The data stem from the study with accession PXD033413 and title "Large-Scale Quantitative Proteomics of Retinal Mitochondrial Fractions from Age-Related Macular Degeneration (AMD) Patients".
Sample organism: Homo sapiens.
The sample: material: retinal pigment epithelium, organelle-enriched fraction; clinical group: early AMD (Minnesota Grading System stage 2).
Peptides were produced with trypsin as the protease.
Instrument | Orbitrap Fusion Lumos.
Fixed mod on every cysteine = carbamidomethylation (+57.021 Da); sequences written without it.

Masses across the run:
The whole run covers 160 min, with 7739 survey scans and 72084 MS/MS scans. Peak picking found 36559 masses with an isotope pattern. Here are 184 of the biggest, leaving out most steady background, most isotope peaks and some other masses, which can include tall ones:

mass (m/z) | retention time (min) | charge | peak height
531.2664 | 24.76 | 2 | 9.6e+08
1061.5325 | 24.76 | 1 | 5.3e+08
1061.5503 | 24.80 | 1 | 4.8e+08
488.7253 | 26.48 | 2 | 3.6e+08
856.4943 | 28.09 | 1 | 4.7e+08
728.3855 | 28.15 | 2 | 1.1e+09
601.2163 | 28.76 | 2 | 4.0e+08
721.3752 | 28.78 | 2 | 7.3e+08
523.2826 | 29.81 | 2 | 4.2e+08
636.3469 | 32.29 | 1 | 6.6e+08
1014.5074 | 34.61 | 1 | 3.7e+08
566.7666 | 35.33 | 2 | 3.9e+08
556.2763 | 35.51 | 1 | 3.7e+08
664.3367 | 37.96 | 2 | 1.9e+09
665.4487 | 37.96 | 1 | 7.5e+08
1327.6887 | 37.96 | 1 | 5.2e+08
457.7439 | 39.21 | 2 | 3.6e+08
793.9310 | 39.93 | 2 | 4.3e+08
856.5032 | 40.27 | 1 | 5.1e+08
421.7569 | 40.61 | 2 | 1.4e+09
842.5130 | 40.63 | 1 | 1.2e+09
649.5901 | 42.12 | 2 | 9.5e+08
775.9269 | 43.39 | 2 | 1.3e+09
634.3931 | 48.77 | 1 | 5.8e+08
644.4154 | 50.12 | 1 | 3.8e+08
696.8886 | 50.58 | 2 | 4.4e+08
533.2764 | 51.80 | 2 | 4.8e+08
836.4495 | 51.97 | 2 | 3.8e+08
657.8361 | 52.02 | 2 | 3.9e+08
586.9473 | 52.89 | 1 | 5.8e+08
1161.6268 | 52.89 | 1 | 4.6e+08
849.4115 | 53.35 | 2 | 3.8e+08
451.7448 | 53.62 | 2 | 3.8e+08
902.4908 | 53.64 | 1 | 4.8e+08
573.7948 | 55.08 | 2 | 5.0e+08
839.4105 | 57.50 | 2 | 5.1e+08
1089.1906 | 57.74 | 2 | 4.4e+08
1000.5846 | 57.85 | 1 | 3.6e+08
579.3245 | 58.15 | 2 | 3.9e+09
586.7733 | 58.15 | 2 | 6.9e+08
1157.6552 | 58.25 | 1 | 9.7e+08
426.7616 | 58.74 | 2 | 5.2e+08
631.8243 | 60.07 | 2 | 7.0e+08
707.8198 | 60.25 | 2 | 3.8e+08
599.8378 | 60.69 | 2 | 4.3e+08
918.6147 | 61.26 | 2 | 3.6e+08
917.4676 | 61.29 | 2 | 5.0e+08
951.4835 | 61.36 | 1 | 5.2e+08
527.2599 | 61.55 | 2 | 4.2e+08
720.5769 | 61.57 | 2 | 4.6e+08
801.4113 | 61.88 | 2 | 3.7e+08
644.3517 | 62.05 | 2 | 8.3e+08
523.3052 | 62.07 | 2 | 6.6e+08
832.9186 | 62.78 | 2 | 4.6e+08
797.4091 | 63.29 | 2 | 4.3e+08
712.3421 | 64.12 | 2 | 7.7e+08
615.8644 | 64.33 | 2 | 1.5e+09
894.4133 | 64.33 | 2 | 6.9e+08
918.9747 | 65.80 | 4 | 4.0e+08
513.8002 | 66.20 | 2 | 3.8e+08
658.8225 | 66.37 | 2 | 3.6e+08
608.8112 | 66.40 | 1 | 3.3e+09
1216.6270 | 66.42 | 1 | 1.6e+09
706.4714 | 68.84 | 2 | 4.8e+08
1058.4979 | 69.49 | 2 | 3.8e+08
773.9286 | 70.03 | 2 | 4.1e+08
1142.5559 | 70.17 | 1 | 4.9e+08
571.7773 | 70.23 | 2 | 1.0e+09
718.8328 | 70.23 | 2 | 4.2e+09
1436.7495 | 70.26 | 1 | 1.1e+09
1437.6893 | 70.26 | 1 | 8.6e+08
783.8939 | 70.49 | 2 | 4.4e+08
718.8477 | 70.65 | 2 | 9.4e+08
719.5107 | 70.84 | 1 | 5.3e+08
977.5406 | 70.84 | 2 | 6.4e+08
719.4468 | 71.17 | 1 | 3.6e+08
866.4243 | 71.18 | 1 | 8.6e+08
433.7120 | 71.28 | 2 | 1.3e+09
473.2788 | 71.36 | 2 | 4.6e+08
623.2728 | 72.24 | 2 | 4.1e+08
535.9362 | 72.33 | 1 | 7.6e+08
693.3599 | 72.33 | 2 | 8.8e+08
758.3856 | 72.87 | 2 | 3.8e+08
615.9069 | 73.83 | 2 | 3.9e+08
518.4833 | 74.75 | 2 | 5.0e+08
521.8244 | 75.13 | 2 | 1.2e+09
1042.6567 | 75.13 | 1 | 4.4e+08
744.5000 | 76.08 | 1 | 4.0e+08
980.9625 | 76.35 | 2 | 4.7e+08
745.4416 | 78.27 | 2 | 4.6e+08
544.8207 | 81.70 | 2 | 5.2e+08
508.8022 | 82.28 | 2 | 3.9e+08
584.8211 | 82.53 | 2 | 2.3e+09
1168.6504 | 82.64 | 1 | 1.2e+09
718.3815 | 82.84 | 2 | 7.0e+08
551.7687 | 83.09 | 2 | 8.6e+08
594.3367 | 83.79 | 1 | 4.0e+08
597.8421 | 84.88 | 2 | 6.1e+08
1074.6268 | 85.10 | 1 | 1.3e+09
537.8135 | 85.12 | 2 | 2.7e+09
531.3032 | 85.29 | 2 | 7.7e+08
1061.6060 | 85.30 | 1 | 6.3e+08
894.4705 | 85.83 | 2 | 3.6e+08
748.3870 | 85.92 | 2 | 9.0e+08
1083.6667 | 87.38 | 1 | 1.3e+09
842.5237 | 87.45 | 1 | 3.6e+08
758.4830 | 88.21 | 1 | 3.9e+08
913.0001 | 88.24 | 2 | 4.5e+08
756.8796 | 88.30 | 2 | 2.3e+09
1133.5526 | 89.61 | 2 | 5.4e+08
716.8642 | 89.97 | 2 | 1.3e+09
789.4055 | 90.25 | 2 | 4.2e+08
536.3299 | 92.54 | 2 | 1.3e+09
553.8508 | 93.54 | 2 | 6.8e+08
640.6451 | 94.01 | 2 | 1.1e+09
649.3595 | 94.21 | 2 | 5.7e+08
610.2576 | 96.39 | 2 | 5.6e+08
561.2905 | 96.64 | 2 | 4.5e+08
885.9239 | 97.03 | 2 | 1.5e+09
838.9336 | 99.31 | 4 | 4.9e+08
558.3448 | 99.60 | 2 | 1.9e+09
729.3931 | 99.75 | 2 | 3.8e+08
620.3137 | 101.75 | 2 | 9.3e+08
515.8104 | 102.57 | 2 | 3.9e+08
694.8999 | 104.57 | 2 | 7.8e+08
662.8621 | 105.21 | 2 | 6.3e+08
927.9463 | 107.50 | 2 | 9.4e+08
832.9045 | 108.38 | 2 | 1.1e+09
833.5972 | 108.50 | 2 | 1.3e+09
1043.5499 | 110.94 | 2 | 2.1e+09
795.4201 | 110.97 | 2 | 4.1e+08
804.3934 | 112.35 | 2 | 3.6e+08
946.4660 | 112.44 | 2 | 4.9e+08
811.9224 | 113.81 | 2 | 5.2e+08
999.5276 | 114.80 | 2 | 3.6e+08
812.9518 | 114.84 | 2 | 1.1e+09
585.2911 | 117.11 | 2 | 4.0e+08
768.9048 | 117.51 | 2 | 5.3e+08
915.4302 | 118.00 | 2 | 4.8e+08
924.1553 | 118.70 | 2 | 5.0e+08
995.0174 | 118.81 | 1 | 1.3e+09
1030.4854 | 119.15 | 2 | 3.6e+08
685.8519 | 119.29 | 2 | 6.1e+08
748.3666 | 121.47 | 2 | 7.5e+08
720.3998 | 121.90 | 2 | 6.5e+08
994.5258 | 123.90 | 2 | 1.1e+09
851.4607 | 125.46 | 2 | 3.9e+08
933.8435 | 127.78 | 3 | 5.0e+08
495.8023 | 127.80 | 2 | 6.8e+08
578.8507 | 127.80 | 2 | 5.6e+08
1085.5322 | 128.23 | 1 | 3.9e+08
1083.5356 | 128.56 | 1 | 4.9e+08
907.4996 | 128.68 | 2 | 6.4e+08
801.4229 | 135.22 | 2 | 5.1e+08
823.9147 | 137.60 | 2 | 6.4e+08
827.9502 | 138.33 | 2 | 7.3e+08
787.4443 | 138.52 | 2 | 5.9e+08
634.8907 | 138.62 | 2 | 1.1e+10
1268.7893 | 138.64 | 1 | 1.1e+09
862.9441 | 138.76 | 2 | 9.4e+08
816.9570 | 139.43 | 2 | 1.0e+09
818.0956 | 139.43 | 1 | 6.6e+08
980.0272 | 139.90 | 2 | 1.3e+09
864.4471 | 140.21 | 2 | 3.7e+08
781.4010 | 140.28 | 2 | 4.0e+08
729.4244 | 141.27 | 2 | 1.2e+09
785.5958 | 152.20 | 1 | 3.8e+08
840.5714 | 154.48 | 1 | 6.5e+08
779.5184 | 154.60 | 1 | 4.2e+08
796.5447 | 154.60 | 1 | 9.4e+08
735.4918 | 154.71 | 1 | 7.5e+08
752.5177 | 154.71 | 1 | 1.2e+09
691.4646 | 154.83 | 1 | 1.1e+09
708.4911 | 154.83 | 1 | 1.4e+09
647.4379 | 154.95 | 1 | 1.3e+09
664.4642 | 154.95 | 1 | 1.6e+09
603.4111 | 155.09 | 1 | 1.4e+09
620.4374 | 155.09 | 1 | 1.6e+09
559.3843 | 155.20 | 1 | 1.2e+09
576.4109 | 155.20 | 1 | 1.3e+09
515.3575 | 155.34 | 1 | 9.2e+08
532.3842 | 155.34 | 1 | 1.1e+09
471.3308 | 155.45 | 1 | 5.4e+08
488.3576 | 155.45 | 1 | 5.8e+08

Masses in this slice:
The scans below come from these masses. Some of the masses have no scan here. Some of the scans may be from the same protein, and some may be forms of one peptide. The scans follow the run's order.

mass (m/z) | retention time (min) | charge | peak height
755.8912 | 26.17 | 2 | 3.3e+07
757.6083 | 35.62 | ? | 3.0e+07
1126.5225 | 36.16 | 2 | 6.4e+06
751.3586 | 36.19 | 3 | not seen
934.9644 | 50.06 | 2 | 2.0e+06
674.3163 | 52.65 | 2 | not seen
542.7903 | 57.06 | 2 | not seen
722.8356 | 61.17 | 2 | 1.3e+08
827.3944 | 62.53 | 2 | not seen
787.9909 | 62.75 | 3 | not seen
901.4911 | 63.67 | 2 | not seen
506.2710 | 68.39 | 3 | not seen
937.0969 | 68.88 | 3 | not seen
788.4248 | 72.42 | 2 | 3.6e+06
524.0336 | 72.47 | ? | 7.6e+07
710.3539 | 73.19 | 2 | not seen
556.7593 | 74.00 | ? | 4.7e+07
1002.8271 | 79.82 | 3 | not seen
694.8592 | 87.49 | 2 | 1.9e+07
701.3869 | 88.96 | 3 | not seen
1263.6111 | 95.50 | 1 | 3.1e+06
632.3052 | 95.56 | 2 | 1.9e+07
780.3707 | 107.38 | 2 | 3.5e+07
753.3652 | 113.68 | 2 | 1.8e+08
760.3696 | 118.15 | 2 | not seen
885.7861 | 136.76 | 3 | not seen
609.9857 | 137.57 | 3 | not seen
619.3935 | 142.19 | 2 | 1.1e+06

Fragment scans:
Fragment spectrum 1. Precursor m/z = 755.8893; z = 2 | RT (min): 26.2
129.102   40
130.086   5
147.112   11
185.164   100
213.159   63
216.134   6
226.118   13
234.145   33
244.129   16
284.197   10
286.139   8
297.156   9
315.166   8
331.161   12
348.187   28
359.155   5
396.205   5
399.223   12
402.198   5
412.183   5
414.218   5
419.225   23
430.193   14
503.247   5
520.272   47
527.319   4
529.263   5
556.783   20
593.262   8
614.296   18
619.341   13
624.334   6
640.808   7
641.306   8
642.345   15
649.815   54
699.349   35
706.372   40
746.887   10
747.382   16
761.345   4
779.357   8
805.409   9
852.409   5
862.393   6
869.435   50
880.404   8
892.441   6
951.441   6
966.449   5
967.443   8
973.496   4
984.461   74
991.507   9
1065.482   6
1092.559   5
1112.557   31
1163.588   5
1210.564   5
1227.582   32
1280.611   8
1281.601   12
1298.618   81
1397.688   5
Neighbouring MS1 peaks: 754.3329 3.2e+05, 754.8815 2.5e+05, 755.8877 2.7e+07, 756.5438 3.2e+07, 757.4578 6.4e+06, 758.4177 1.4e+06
Likeliest peptide: IVADKDYSVTANSK
Conf.: almost certain
Competing matches: nothing close
Annotation: 129.10 is y1-H2O; 130.09 is y1-NH3; 147.11 is y1; 185.16 is a2; 213.16 is b2; 216.13 is y2-H2O; 234.15 is y2; 244.13 is int(DK); 284.20 is b3; 286.14 is int(VAD); 315.17 is int(ADK); 331.16 is y3-NH3; 348.19 is y3; 359.16 is int(DKD); 399.22 is b4; 402.20 is y4-NH3; 419.23 is y4; 430.19 is int(ADKD); 503.25 is y5-NH3; 520.27 is y5; 527.32 is b5; 556.78 is y10^2+; 614.30 is y11^2+; 619.34 is y6; 624.33 is b6-H2O; 640.81 is y12-H2O^2+; 641.31 is y12-NH3^2+; 642.35 is b6; 649.82 is y12^2+; 699.35 is y13^2+; 706.37 is y7; 746.89 is p-H2O^2+; 747.38 is p-NH3^2+; 805.41 is b7; 852.41 is y8-NH3; 869.44 is y8; 892.44 is b8; 966.45 is y9-H2O; 967.44 is y9-NH3; 973.50 is b9-H2O; 984.46 is y9; 991.51 is b9; 1092.56 is b10; 1112.56 is y10; 1163.59 is b11; 1210.56 is y11-NH3; 1227.58 is y11; 1280.61 is y12-H2O; 1281.60 is y12-NH3; 1298.62 is y12; 1397.69 is y13

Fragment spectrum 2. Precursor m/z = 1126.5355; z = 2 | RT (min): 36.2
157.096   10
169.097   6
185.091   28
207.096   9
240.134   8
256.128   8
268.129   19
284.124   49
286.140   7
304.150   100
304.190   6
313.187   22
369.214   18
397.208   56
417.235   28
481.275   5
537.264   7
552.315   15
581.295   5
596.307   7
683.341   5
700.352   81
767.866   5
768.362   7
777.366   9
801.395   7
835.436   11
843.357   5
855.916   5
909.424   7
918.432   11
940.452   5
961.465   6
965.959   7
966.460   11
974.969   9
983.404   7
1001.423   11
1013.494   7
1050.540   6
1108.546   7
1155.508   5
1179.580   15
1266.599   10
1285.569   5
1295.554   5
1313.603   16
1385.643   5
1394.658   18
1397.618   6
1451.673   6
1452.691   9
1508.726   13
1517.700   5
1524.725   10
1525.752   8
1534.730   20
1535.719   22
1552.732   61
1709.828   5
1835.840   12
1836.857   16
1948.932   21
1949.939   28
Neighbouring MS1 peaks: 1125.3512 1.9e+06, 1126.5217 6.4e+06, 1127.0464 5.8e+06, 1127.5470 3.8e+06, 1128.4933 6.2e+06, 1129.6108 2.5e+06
Likeliest peptide: APAPSKPGESQESQGTPGELPST
Conf.: almost certain
Competing matches: nothing close
Annotation: 157.10 is int(PS-CO); 169.10 is b2; 185.09 is int(PS); 207.10 is y2; 240.13 is b3; 256.13 is int(APS); 284.12 is int(PGE); 286.14 is y3-H2O; 304.15 is y3; 313.19 is int(PSK); 397.21 is int(PGEL); 417.24 is y4; 481.28 is int(PAPSK); 552.32 is b6; 581.30 is int(PGELPS); 596.31 is int(PSKPGE); 700.35 is y7; 767.87 is b16-H2O^2+; 768.36 is b16-NH3^2+; 801.40 is y8; 835.44 is b9; 909.42 is b19-H2O^2+; 918.43 is b19^2+; 965.96 is b20-H2O^2+; 966.46 is b20-NH3^2+; 974.97 is b20^2+; 1050.54 is b11; 1179.58 is b12; 1266.60 is b13; 1313.60 is y13-NH3; 1394.66 is b14; 1451.67 is b15; 1524.73 is a16; 1534.73 is b16-H2O; 1535.72 is b16-NH3; 1552.73 is b16; 1835.84 is b19; 1836.86 is b19 M+1; 1948.93 is b20; 1949.94 is b20 M+1

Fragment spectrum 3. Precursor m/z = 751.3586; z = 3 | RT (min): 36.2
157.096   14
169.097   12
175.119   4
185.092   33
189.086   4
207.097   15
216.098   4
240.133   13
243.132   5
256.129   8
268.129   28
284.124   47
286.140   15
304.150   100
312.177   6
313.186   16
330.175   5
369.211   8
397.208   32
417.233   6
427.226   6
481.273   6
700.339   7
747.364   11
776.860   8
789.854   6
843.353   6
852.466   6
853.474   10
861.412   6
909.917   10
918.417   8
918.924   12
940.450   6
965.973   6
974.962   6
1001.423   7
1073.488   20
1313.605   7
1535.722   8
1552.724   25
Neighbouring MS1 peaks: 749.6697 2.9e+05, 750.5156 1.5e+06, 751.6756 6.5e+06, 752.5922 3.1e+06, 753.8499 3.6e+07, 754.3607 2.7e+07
Same neutral mass as scan 2, at another charge and at about the same time. Recurring here: that scan's b2, b3, b16, b19^2+, b20^2+, y2, y3 and y4.
Likeliest peptide: APAPSKPGESQESQGTPGELPST
Conf.: highly likely
Competing matches: nothing close
Annotation: 157.10 is int(PS-CO); 169.10 is b2; 185.09 is int(PS); 189.09 is y2-H2O; 207.10 is y2; 216.10 is int(SQ); 240.13 is b3; 243.13 is int(EL); 256.13 is int(APS); 284.12 is int(PGE); 286.14 is y3-H2O; 304.15 is y3; 313.19 is int(PSK); 397.21 is int(PGEL); 417.23 is y4; 481.27 is int(PAPSK); 776.86 is b16^2+; 909.92 is b19-NH3^2+; 918.42 is b19^2+; 918.92 is b19^2+ M+1; 974.96 is b20^2+; 1552.72 is b16

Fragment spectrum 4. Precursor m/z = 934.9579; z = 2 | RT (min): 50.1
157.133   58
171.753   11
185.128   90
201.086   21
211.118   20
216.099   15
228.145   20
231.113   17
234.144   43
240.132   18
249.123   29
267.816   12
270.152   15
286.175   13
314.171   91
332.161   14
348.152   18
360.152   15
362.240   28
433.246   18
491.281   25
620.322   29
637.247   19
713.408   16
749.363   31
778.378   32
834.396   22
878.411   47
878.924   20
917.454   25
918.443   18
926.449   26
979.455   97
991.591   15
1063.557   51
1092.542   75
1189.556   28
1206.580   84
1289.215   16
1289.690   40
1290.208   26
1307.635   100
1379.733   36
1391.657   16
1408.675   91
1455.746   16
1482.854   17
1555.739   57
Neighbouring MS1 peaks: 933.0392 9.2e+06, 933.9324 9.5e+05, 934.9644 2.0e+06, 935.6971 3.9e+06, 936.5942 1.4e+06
Likeliest peptide: IAEFTTNLTEEEEKSK
Conf.: almost certain
Competing matches: nothing close
Annotation: 157.13 is a2; 185.13 is b2; 201.09 is int(AE); 216.10 is int(TN); 231.11 is int(FT-H2O); 234.14 is y2; 249.12 is int(FT); 286.18 is a3; 314.17 is b3; 348.15 is int(AEF); 362.24 is y3; 491.28 is y4; 620.32 is y5; 749.36 is y6; 778.38 is y13^2+; 834.40 is y14-NH3^2+; 878.41 is y7; 926.45 is p-NH3^2+; 979.46 is y8; 1092.54 is y9; 1189.56 is y10-NH3; 1206.58 is y10; 1307.64 is y11; 1391.66 is y12-NH3; 1408.68 is y12; 1555.74 is y13

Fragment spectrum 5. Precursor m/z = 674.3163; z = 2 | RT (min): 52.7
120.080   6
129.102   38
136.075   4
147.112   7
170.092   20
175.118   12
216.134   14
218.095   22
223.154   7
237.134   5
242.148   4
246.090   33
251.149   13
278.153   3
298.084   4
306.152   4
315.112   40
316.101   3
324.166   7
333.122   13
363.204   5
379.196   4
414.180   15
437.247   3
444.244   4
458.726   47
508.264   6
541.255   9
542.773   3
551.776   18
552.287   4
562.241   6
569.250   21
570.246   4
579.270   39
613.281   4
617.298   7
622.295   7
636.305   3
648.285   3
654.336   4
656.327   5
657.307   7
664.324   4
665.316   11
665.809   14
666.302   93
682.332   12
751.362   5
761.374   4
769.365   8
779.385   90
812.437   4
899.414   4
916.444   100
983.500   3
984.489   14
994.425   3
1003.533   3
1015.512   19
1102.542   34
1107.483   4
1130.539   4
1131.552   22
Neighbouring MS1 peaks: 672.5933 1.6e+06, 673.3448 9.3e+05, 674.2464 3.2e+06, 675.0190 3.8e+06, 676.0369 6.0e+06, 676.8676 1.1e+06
Likeliest peptide: NMSVHLSPCFR
Conf.: almost certain
Competing matches: nothing close
Annotation: 120.08 is F immonium; 175.12 is y1; 218.10 is a2; 223.15 is int(HL-CO); 237.13 is int(VH); 246.09 is b2; 251.15 is int(HL); 315.11 is b3-H2O; 324.17 is int(SVH); 333.12 is b3; 414.18 is b4-H2O; 437.25 is int(SVHL); 458.73 is y7^2+; 508.26 is y8^2+; 541.26 is a5; 542.77 is y9-H2O^2+; 551.78 is y9^2+; 562.24 is y4-NH3; 569.25 is b5; 579.27 is y4; 617.30 is y10^2+; 648.29 is y5-H2O; 654.34 is a6; 664.32 is b6-H2O; 665.32 is p-H2O^2+; 665.81 is p-NH3^2+; 666.30 is y5; 682.33 is b6; 761.37 is y6-H2O; 769.37 is b7; 779.39 is y6; 899.41 is y7-NH3; 916.44 is y7; 1015.51 is y8; 1102.54 is y9

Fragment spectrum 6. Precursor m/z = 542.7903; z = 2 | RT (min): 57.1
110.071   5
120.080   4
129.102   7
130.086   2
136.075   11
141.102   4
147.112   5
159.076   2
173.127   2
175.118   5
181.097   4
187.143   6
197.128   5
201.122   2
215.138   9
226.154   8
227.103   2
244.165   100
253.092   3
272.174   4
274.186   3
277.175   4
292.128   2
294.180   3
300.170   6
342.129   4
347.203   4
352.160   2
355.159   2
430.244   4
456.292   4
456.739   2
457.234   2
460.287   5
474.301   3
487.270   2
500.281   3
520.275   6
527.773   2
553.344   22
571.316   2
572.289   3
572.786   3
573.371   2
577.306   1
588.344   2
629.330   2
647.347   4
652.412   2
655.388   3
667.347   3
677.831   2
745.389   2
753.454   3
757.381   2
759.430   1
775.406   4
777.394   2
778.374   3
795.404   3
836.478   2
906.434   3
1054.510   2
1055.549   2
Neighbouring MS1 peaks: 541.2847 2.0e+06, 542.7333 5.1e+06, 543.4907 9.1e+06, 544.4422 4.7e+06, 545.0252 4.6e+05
Likeliest peptide: KSGRAEPDPK
Conf.: less likely
Competing matches: nothing close
Annotation: 129.10 is y1-H2O; 130.09 is y1-NH3; 147.11 is y1; 226.15 is y2-H2O; 244.17 is y2; 342.13 is int(EPD); 629.33 is b6; 795.40 is y7-NH3
Likely co-fragmented peptide: DHVYLQLHHLPPEQLATR/4 at m/z 542.54, with 175.12 is y1; 253.09 is b2; 347.20 is y3; 352.16 is b3; 460.29 is y4; 588.34 is y5

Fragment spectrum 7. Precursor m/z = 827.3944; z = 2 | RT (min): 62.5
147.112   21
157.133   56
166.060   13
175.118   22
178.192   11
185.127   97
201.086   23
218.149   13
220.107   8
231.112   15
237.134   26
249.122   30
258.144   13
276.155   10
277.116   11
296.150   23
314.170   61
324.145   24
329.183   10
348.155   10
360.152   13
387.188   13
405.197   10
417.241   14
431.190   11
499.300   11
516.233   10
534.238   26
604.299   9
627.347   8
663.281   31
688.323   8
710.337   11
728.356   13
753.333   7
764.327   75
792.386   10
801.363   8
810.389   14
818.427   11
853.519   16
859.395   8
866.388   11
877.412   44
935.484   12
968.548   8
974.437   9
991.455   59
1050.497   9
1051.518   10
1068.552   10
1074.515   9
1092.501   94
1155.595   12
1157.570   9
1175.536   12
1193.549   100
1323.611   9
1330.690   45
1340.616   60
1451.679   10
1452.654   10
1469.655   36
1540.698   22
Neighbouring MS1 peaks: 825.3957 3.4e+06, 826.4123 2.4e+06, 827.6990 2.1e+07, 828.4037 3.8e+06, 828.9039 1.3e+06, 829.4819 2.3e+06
Relative to scan 4, the neutral mass is about 215.13 Da lighter. Recurring here: scan 4's b2 and b3. Moved by the same mass: scan 4's y3 to 147.11 (y1 here), y4 to 276.16 (y2 here), y5 to 405.20 (y3 here), y6 to 534.24 (y4 here), y7 to 663.28 (y5 here).
Likeliest peptide: IAEFTTNLTEEEEK
Conf.: almost certain
Competing matches: nothing close
Annotation: 147.11 is y1; 157.13 is a2; 185.13 is b2; 201.09 is int(AE); 231.11 is int(FT-H2O); 249.12 is int(FT); 258.14 is y2-H2O; 276.16 is y2; 277.12 is int(EF); 314.17 is b3; 329.18 is int(TNL); 348.16 is int(AEF); 387.19 is y3-H2O; 405.20 is y3; 516.23 is y4-H2O; 534.24 is y4; 663.28 is y5; 764.33 is y6; 859.40 is y7-H2O; 877.41 is y7; 974.44 is y8-NH3; 991.46 is y8; 1092.50 is y9; 1175.54 is y10-H2O; 1193.55 is y10; 1340.62 is y11; 1469.66 is y12; 1540.70 is y13

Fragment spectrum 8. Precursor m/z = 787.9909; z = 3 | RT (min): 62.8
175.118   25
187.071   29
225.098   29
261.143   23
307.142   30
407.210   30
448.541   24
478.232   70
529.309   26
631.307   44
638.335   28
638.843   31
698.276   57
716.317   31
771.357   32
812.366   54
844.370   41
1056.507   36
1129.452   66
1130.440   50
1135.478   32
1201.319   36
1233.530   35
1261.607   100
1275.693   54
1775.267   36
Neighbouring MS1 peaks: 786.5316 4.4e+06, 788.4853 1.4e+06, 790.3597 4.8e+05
Likeliest peptide: HSFQDTQFQNPTWCDYCK
Conf.: highly likely
Competing matches: nothing close
Annotation: 225.10 is b2; 307.14 is y2; 716.32 is b12^2+; 844.37 is b7; 1129.45 is y8; 1233.53 is b10

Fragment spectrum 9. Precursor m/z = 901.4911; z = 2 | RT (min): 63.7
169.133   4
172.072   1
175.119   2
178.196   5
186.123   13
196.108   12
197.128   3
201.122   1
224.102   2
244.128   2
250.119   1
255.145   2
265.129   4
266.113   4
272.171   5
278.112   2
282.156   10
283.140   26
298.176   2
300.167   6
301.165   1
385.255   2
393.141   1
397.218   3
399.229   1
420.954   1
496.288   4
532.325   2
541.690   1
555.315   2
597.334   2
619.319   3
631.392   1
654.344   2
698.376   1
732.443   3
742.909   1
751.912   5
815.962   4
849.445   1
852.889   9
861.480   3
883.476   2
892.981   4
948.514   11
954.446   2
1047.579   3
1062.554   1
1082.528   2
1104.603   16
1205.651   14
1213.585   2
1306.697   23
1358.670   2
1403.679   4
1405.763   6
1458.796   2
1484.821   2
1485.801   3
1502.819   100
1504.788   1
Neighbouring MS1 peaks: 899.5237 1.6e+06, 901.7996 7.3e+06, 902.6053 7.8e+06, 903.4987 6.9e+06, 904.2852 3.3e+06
Likeliest peptide: NGKPVTTGVSETVFLPR
Conf.: almost certain
Competing matches: nothing close
Annotation: 169.13 is int(PV-CO); 172.07 is b2; 175.12 is y1; 186.12 is int(GK); 197.13 is int(PV); 201.12 is int(VT); 244.13 is int(GVS); 255.15 is y2-NH3; 272.17 is y2; 282.16 is b3-H2O; 283.14 is b3-NH3; 298.18 is int(PVT); 300.17 is b3; 385.26 is y3; 397.22 is b4; 496.29 is b5; 532.33 is y4; 555.32 is int(PVTTGV); 597.33 is b6; 631.39 is y5; 698.38 is b7; 732.44 is y6; 742.91 is y14-H2O^2+; 751.91 is y14^2+; 815.96 is y15^2+; 861.48 is y7; 892.98 is p-NH3^2+; 948.51 is y8; 1047.58 is y9; 1104.60 is y10; 1205.65 is y11; 1306.70 is y12; 1405.76 is y13; 1484.82 is y14-H2O; 1485.80 is y14-NH3; 1502.82 is y14

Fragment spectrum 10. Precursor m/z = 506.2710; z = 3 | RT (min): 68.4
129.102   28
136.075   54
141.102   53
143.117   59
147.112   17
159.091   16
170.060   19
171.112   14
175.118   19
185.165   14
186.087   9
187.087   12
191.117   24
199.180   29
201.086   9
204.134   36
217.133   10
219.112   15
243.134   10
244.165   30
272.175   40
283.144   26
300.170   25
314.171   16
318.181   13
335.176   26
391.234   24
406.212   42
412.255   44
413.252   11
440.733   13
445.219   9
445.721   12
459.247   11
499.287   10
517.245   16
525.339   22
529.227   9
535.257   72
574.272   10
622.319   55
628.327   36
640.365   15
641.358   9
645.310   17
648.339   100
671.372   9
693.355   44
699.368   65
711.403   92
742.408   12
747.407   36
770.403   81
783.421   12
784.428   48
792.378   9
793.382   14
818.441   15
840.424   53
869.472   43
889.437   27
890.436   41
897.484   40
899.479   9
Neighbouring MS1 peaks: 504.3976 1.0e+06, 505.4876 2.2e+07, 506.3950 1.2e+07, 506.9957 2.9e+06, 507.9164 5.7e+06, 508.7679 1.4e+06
Likeliest peptide: KIGEAEAAVIEAMGK
Conf.: almost certain
Competing matches: nothing close
Annotation: 129.10 is y1-H2O; 141.10 is b3-H2O^2+; 147.11 is y1; 204.13 is y2; 314.17 is int(IEA); 335.18 is y3; 406.21 is y4; 499.29 is b5; 517.25 is y5-H2O; 535.26 is y5; 628.33 is b6; 648.34 is y6; 671.37 is a7; 699.37 is b7; 742.41 is a8; 747.41 is y7; 770.40 is b8; 818.44 is y8; 869.47 is b9
Likely co-fragmented peptide: IWADIPAPK/2 at m/z 505.79, with 244.17 is y2; 300.17 is b2; 412.26 is y4; 525.34 is y5; 640.37 is y6; 711.40 is y7; 897.48 is y8

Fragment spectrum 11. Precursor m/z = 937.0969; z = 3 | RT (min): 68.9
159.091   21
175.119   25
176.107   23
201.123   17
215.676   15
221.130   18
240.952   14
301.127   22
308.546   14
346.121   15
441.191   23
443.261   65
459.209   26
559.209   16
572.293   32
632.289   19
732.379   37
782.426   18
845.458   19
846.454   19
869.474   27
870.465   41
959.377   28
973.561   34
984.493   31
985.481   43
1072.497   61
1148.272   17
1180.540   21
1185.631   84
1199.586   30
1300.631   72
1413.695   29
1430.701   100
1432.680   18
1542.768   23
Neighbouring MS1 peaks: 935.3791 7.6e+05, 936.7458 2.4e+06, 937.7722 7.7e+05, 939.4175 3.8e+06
Likeliest peptide: no reliable match

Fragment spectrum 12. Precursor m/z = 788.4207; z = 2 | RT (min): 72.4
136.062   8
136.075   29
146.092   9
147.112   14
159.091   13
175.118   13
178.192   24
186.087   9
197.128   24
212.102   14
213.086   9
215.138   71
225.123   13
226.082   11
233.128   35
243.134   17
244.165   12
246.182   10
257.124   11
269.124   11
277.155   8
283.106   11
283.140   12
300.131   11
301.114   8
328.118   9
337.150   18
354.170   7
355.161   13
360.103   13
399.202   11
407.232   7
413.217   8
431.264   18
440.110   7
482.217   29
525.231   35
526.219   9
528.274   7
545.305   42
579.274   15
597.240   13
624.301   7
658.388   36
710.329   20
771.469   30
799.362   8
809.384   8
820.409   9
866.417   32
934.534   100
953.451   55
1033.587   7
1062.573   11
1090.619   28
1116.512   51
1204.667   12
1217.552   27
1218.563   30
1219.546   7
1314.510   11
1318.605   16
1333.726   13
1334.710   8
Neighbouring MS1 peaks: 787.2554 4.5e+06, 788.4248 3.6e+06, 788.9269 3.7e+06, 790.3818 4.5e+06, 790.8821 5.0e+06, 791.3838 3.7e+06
Likeliest peptide: EIENGVYLINGQVK
Conf.: almost certain
Competing matches: nothing close
Annotation: 136.08 is Y immonium; 147.11 is y1; 186.09 is int(GQ); 215.14 is a2; 225.12 is b2-H2O; 243.13 is b2; 246.18 is y2; 277.16 is int(YL); 300.13 is int(NGQ); 301.11 is int(ENG); 354.17 is b3-H2O; 413.22 is int(INGQ); 431.26 is y4; 525.23 is b5-H2O; 526.22 is b5-NH3; 528.27 is y5-NH3; 545.31 is y5; 624.30 is b6-H2O; 658.39 is y6; 771.47 is y7; 934.53 is y8; 1033.59 is y9; 1090.62 is y10; 1204.67 is y11; 1333.73 is y12
Likely co-fragmented peptide: AGQTTYSGVIDCFR/2 at m/z 787.86, with 175.12 is y1; 257.12 is b3; 482.22 is y3; 710.33 is y5; 866.42 is y7; 953.45 is y8; 1116.51 is y9; 1318.61 is y11

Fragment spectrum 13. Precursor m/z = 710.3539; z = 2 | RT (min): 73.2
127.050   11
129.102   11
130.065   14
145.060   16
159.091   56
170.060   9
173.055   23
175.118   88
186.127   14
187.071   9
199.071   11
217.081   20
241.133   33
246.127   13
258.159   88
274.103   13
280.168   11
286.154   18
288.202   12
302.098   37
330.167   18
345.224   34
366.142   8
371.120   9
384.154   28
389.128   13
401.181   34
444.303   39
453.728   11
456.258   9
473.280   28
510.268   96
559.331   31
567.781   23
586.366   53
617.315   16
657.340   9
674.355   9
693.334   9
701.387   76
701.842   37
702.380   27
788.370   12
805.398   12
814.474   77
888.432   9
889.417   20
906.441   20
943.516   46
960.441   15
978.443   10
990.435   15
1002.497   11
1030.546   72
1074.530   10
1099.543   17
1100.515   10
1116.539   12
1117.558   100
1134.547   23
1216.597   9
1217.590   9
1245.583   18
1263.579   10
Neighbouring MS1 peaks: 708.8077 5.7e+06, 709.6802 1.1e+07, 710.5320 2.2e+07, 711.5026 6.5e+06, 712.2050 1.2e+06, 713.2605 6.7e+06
Likeliest peptide: WVDLTMDDIRR
Conf.: almost certain
Competing matches: nothing close
Annotation: 159.09 is W immonium; 175.12 is y1; 258.16 is a2; 286.15 is b2; 330.17 is int(DLT); 401.18 is b3; 444.30 is y3; 453.73 is y7^2+; 510.27 is y8^2+; 559.33 is y4; 567.78 is y9^2+; 617.32 is y10^2+; 674.36 is y5; 701.84 is p-NH3^2+; 788.37 is y6-NH3; 805.40 is y6; 888.43 is y7-H2O; 889.42 is y7-NH3; 906.44 is y7; 1002.50 is y8-NH3; 1116.54 is y9-H2O; 1134.55 is y9; 1216.60 is y10-NH3; 1217.59 is a10; 1245.58 is b10

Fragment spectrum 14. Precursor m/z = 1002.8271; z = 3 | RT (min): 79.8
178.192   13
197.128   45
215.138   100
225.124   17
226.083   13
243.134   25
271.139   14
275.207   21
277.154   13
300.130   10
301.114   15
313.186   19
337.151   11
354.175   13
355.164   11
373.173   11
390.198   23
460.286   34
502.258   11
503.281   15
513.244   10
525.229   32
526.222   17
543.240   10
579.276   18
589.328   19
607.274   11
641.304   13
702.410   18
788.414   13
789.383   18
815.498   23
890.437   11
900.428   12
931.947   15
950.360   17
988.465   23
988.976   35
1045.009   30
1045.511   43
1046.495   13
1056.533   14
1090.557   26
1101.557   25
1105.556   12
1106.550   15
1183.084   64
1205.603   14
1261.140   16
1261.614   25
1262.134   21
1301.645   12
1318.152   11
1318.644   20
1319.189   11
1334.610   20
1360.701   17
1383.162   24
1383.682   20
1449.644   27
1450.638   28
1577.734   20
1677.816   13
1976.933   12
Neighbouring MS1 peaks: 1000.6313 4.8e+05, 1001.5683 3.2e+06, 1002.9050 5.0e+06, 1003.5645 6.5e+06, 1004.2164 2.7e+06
Likeliest peptide: EIENGVYLINGQVKDEDCDLLEGQKK
Conf.: almost certain
Competing matches: nothing close
Annotation: 215.14 is a2; 225.12 is b2-H2O; 243.13 is b2; 271.14 is int(NGV); 275.21 is y2; 277.15 is int(YL); 300.13 is int(NGQ); 301.11 is int(ENG); 373.17 is int(KDE); 460.29 is y4; 525.23 is b5-H2O; 526.22 is b5-NH3; 543.24 is b5; 589.33 is y5; 702.41 is y6; 789.38 is y13^2+; 815.50 is y7; 900.43 is b8-H2O; 988.47 is y17^2+; 1045.01 is y18^2+; 1045.51 is y18^2+ M+1; 1090.56 is y9; 1101.56 is y19^2+; 1183.08 is y20^2+; 1205.60 is y10; 1261.14 is y22^2+; 1318.15 is y23^2+; 1318.64 is y23^2+ M+1; 1334.61 is y11; 1449.64 is y12; 1450.64 is y12 M+1; 1577.73 is y13
Likely co-fragmented peptide: QLAPGMVQQMQSVCSDCNGEGEVINEK/3 at m/z 1003.44, with 313.19 is b3; 390.20 is y3; 503.28 is y4; 788.41 is y7

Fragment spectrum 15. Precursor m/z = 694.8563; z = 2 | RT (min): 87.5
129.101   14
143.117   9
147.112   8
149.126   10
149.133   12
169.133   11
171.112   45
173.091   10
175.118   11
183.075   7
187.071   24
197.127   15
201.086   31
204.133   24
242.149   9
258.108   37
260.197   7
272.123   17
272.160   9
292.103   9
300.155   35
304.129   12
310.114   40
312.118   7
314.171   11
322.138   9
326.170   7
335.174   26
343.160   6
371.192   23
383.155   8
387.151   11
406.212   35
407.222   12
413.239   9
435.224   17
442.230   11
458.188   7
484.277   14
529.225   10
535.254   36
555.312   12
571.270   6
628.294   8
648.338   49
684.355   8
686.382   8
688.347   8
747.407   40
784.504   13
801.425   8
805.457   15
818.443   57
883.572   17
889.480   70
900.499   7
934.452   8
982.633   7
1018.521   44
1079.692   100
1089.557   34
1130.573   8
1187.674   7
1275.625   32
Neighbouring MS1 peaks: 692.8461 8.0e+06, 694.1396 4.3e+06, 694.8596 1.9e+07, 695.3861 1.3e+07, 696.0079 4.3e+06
Against scan 10, this peptide measures about 128.09 Da lighter. The peaks in common include that scan's y1, y2, y3, y4, y5, y6, y7 and y8. Moved by the same mass: that scan's b5 to 371.19 (b4 here), b7 to 571.27 (b6 here).
Likeliest peptide: IGEAEAAVIEAMGK
Conf.: almost certain
Competing matches: nothing close
Annotation: 129.10 is y1-H2O; 143.12 is a2; 147.11 is y1; 171.11 is b2; 173.09 is int(EA-CO); 183.08 is int(EA-H2O); 187.07 is int(GE); 201.09 is int(EA); 204.13 is y2; 242.15 is int(AAV); 258.11 is int(GEA); 272.12 is int(AEA); 272.16 is a3; 300.16 is b3; 314.17 is int(IEA); 335.17 is y3; 343.16 is int(AEAA); 371.19 is b4; 387.15 is int(GEAE); 406.21 is y4; 413.24 is int(AVIE); 535.25 is y5; 571.27 is b6; 648.34 is y6; 747.41 is y7; 818.44 is y8; 889.48 is y9; 1018.52 is y10; 1089.56 is y11; 1275.63 is y13
Likely co-fragmented peptide: DGHPVVVNILIGR/2 at m/z 694.90, with 175.12 is y1; 310.11 is b3; 784.50 is y7; 883.57 is y8; 982.63 is y9; 1079.69 is y10

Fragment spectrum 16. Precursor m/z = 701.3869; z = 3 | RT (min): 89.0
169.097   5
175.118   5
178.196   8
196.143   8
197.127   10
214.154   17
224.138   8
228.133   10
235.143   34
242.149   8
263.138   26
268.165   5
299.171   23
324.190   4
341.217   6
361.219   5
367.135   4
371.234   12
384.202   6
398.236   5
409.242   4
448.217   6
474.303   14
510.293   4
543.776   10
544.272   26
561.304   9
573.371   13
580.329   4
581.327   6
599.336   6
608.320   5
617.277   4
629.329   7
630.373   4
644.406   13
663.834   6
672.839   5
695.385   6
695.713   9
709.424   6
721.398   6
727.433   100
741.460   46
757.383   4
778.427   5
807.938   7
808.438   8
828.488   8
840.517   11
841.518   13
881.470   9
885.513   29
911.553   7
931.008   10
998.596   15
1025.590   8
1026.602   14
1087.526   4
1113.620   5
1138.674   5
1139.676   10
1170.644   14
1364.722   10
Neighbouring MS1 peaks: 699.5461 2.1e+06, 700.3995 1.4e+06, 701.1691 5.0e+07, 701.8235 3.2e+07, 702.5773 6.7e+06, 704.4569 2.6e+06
Likeliest peptide: QLVFHIGHGDLGSPAVLVSR
Conf.: almost certain
Competing matches: nothing close
Annotation: 169.10 is int(PA); 175.12 is y1; 214.15 is a2; 224.14 is b2-H2O; 242.15 is b2; 268.17 is int(PAV); 324.19 is b3-NH3; 341.22 is b3; 361.22 is y3; 367.14 is int(GHGD); 371.23 is y7^2+; 384.20 is int(VFH); 474.30 is y4; 543.78 is b10-H2O^2+; 544.27 is b10-NH3^2+; 573.37 is y5; 608.32 is b5-NH3; 644.41 is y6; 672.84 is b13-NH3^2+; 695.39 is p-H2O^3+; 695.71 is p-NH3^3+; 721.40 is b6-NH3; 741.46 is y7; 778.43 is b7-NH3; 807.94 is y16^2+; 808.44 is y16^2+ M+1; 828.49 is y8; 881.47 is y17^2+; 885.51 is y9; 931.01 is y18^2+; 998.60 is y10; 1087.53 is b10-NH3; 1113.62 is y11; 1170.64 is y12; 1364.72 is y14
Likely co-fragmented peptide: YVINAIPPTLTAK/2 at m/z 700.91, with 263.14 is b2; 561.30 is b5; 727.43 is y7; 840.52 is y8; 911.55 is y9; 1025.59 is y10; 1138.67 is y11

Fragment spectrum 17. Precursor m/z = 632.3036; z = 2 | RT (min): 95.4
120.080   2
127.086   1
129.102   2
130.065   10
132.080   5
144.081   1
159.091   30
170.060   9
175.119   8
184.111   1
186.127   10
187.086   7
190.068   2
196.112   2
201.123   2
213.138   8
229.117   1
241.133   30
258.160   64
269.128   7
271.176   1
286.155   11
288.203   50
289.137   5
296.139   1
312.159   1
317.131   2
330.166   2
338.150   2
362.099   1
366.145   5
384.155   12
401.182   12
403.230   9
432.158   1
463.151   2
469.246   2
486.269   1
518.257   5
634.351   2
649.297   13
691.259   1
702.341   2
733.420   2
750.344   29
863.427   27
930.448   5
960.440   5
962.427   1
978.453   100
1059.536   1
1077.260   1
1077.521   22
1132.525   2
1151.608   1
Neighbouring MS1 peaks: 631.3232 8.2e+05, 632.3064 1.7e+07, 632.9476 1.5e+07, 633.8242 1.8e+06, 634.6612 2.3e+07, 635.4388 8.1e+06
Compared with scan 13, this peptide measures about 156.10 Da lighter. The peaks in common include that scan's b2, b3 and y1. Shifted by that mass: that scan's y3 to 288.20 (y2 here), y4 to 403.23 (y3 here), y5 to 518.26 (y4 here), y6 to 649.30 (y5 here), y7 to 750.34 (y6 here).
Likeliest peptide: WVDLTMDDIR
Conf.: almost certain
Competing matches: nothing close
Annotation: 159.09 is W immonium; 175.12 is y1; 201.12 is int(DL-CO); 229.12 is int(DL); 258.16 is a2; 271.18 is y2-NH3; 286.16 is b2; 288.20 is y2; 330.17 is int(DLT); 362.10 is int(MDD); 401.18 is b3; 403.23 is y3; 463.15 is int(TMDD); 518.26 is y4; 649.30 is y5; 750.34 is y6; 863.43 is y7; 960.44 is y8-H2O; 978.45 is y8; 1077.52 is y9

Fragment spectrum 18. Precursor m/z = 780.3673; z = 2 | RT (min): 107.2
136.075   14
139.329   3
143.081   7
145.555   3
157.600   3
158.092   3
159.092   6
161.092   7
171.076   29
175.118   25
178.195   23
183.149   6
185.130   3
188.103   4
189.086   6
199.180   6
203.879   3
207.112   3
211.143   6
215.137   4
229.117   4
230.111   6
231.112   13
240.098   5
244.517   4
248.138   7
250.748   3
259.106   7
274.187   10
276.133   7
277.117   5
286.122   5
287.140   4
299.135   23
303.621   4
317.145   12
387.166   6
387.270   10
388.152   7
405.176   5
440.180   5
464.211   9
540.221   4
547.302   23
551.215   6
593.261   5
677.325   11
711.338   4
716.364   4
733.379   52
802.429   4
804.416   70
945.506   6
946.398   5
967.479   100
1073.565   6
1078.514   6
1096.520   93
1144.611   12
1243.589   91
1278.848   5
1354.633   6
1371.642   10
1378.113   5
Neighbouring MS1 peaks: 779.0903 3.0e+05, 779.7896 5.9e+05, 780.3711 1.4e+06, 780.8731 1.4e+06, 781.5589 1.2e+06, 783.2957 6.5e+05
Likeliest peptide: STQFEYAWCLVR
Conf.: almost certain
Competing matches: nothing close
Annotation: 136.08 is Y immonium; 158.09 is y1-NH3; 159.09 is W immonium; 161.09 is a2; 171.08 is b2-H2O; 175.12 is y1; 189.09 is b2; 230.11 is int(TQ); 248.14 is int(QF-CO); 259.11 is int(FE-H2O); 274.19 is y2; 276.13 is int(QF); 277.12 is int(FE); 299.14 is b3-H2O; 317.15 is b3; 387.17 is int(QFE-H2O); 387.27 is y3; 405.18 is int(QFE); 440.18 is int(FEY); 464.21 is b4; 547.30 is y4; 677.33 is y10-H2O^2+; 733.38 is y5; 804.42 is y6; 967.48 is y7; 1078.51 is y8-H2O; 1096.52 is y8; 1243.59 is y9; 1354.63 is y10-NH3; 1371.64 is y10

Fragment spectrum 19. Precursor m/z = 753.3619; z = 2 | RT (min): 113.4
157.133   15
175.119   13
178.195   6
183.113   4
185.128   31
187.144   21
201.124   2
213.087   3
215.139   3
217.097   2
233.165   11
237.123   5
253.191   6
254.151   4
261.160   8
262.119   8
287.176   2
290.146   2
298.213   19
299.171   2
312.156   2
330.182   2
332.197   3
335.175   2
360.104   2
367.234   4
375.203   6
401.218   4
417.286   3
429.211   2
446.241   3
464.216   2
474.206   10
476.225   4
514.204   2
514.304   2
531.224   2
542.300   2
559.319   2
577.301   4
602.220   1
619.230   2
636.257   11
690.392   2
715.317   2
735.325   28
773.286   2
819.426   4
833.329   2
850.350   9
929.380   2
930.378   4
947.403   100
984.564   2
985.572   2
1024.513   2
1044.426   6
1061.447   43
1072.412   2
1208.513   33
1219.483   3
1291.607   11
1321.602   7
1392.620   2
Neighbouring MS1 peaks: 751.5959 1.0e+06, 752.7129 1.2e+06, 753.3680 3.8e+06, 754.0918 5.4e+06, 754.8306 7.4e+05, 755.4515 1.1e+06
Likeliest peptide: LALFNPDVCWDR
Conf.: almost certain
Competing matches: nothing close
Annotation: 157.13 is a2; 175.12 is y1; 185.13 is b2; 213.09 is int(PD); 233.17 is int(LF-CO); 261.16 is int(LF); 262.12 is int(FN); 290.15 is y2; 298.21 is b3; 312.16 is int(PDV); 332.20 is int(ALF); 375.20 is int(LFN); 446.24 is int(ALFN); 474.21 is y7^2+; 476.23 is y3; 531.22 is y8^2+; 542.30 is b5-NH3; 559.32 is b5; 619.23 is y4-NH3; 636.26 is y4; 735.33 is y5; 833.33 is y6-NH3; 850.35 is y6; 930.38 is y7-NH3; 947.40 is y7; 1044.43 is y8-NH3; 1061.45 is y8; 1208.51 is y9; 1321.60 is y10

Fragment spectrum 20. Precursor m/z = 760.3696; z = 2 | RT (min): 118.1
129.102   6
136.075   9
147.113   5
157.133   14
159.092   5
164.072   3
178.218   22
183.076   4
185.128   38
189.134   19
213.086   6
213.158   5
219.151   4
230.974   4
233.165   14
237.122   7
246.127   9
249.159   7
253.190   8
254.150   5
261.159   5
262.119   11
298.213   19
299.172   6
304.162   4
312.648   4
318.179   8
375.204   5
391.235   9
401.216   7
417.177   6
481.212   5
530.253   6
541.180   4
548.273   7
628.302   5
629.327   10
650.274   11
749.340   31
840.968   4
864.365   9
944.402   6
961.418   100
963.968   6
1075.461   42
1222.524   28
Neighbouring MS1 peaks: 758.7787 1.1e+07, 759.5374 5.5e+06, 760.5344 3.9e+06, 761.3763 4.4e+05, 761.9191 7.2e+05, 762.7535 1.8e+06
Relative to scan 19, this peptide measures about 14.02 Da heavier. The peaks in common include that scan's b2 and b3. Shifted by that mass: that scan's y1 to 189.13, y2 to 304.16, y4 to 650.27, y5 to 749.34, y6 to 864.37.
Likeliest peptide: LALFNPDVCWDR[+14.0157]
Conf.: highly likely
Competing matches: nothing close
Annotation: 157.13 is a2; 159.09 is W immonium; 185.13 is b2; 189.13 is y1; 213.09 is int(PD); 233.17 is int(LF-CO); 261.16 is int(LF); 262.12 is int(FN); 298.21 is b3; 304.16 is y2; 375.20 is int(LFN); 481.21 is y7^2+; 650.27 is y4; 749.34 is y5; 864.37 is y6; 944.40 is y7-NH3; 961.42 is y7; 1075.46 is y8; 1222.52 is y9

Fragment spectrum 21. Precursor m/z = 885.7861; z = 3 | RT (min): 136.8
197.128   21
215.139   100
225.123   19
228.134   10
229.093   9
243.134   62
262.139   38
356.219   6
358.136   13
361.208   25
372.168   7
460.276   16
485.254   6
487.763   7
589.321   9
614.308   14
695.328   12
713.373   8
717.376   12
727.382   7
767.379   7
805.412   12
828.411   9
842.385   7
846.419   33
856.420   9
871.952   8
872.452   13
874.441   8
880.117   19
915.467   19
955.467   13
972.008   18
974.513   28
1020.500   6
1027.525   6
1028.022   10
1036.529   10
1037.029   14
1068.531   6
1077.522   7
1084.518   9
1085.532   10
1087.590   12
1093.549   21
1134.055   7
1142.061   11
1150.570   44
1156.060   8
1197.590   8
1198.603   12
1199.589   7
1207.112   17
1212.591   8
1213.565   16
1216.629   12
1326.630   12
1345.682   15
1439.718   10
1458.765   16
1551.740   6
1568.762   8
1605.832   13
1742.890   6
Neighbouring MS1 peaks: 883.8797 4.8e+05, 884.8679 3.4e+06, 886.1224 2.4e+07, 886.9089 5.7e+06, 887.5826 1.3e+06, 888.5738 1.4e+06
Likeliest peptide: ELINNELSHFLEEIKEQEVVDK
Conf.: almost certain
Competing matches: nothing close
Annotation: 215.14 is a2; 225.12 is b2-H2O; 228.13 is int(IN); 229.09 is int(NN); 243.13 is b2; 262.14 is y2; 356.22 is b3; 358.14 is int(NNE); 361.21 is y3; 372.17 is int(SHF); 460.28 is y4; 487.76 is y8^2+; 589.32 is y5; 695.33 is b6-H2O; 717.38 is y6; 767.38 is y19^3+; 828.41 is y7-H2O; 846.42 is y7; 871.95 is y14^2+; 872.45 is y14^2+ M+1; 880.12 is p-NH3^3+; 915.47 is y15^2+; 972.01 is y16^2+; 974.51 is y8; 1027.53 is y17-H2O^2+; 1028.02 is y17-NH3^2+; 1036.53 is y17^2+; 1037.03 is y17^2+ M+1; 1087.59 is y9; 1093.55 is y18^2+; 1142.06 is y19-NH3^2+; 1150.57 is y19^2+; 1197.59 is b10; 1198.60 is y20-NH3^2+; 1207.11 is y20^2+; 1216.63 is y10; 1345.68 is y11; 1439.72 is b12; 1458.77 is y12; 1551.74 is b13-NH3; 1568.76 is b13; 1605.83 is y13; 1742.89 is y14

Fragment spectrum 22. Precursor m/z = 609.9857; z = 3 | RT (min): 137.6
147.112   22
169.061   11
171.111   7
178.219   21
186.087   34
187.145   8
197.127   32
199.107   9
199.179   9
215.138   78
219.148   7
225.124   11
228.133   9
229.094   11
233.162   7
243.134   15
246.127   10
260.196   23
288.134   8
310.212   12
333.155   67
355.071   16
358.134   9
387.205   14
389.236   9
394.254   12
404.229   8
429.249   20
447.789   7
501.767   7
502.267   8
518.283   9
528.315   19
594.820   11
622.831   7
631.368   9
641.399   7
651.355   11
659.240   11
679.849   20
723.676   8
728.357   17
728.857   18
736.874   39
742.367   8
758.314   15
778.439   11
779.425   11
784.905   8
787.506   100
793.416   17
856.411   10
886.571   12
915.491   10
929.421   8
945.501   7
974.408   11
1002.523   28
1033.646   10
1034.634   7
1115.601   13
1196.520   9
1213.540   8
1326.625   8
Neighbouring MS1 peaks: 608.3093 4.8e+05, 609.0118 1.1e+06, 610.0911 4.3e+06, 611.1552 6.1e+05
Relative to scan 21, the neutral mass is about 827.40 Da lighter. Recurring here: scan 21's b2. Shifted by that mass: that scan's y8 to 147.11 (y1 here), y9 to 260.20 (y2 here), y10 to 389.24 (y3 here), y11 to 518.28 (y4 here), y12 to 631.37 (y5 here).
Likeliest peptide: ELINNELSHFLEEIK
Conf.: almost certain
Competing matches: nothing close
Annotation: 147.11 is y1; 215.14 is a2; 225.12 is b2-H2O; 243.13 is b2; 260.20 is y2; 358.13 is int(NNE); 389.24 is y3; 501.77 is y8^2+; 502.27 is y8^2+ M+1; 518.28 is y4; 622.83 is y10^2+; 631.37 is y5; 679.85 is y11^2+; 728.36 is y12-NH3^2+; 728.86 is y12-NH3^2+ M+1; 736.87 is y12^2+; 778.44 is y6; 784.91 is y13-NH3^2+; 793.42 is y13^2+; 915.49 is y7; 1002.52 is y8; 1115.60 is y9

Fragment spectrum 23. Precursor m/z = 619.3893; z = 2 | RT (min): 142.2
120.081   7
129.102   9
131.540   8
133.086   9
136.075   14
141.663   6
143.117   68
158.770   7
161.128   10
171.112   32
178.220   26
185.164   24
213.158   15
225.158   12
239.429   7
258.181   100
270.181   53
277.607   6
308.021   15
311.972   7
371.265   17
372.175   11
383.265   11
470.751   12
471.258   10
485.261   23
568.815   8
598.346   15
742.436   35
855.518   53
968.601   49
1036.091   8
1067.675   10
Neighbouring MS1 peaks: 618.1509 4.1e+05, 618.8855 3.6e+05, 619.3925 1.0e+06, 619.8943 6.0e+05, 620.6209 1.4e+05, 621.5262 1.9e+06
Likeliest peptide: not identified

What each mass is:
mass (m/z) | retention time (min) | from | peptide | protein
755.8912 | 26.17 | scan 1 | IVADKDYSVTANSK | LDHB
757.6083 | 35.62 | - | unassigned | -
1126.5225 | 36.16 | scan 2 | APAPSKPGESQESQGTPGELPST | GPR157
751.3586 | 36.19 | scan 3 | APAPSKPGESQESQGTPGELPST | GPR157
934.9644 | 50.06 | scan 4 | IAEFTTNLTEEEEKSK | MYH9
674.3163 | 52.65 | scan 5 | NMSVHLSPCFR | RPS11
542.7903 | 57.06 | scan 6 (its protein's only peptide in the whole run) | KSGRAEPDPK (only a guess) | GRIN1, if the peptide is right (rests on one peptide)
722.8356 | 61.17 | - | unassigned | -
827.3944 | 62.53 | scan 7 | IAEFTTNLTEEEEK | MYH9
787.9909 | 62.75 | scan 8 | HSFQDTQFQNPTWCDYCK | PDZD8
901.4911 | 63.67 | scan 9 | NGKPVTTGVSETVFLPR | HLA-DRA
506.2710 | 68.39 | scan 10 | KIGEAEAAVIEAMGK | FLOT2
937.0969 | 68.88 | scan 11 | unassigned | -
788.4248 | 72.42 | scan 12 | EIENGVYLINGQVK | ODR4
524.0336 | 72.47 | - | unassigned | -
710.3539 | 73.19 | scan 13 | WVDLTMDDIRR | PITPNA
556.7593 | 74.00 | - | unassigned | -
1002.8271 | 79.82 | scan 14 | EIENGVYLINGQVKDEDCDLLEGQKK | ODR4
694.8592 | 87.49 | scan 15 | IGEAEAAVIEAMGK | FLOT2
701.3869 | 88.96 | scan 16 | QLVFHIGHGDLGSPAVLVSR | H6PD
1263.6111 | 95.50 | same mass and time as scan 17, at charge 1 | WVDLTMDDIR | PITPNA
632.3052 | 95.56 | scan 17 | WVDLTMDDIR | PITPNA
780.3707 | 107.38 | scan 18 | STQFEYAWCLVR | FIS1
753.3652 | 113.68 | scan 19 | LALFNPDVCWDR | NDUFA4
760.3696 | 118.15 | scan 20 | LALFNPDVCWDR[+14.0157] | NDUFA4
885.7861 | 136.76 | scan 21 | ELINNELSHFLEEIKEQEVVDK | S100B
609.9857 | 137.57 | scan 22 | ELINNELSHFLEEIK | S100B
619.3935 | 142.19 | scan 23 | unassigned | -

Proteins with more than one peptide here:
- Scans 4 and 7: 2 peptides of Myosin-9 (MYH9, P35579). These scans cover residues 1001-1016 of its 1960 residues.
- Scans 10 and 15: 2 peptides of Flotillin-2 (FLOT2, Q14254). These scans cover residues 321-335 of its 428 residues.
- Scans 12 and 14: 2 peptides of Protein odr-4 homolog (ODR4, Q5SWX8). These scans cover residues 214-239 of its 454 residues.
- Scans 13 and 17: 2 peptides of Phosphatidylinositol transfer protein alpha isoform (PITPNA, Q00169). These scans cover residues 235-245 of its 270 residues.
- Scans 21 and 22: 2 peptides of Protein S100-B (S100B, P04271). These scans cover residues 35-56 of its 92 residues.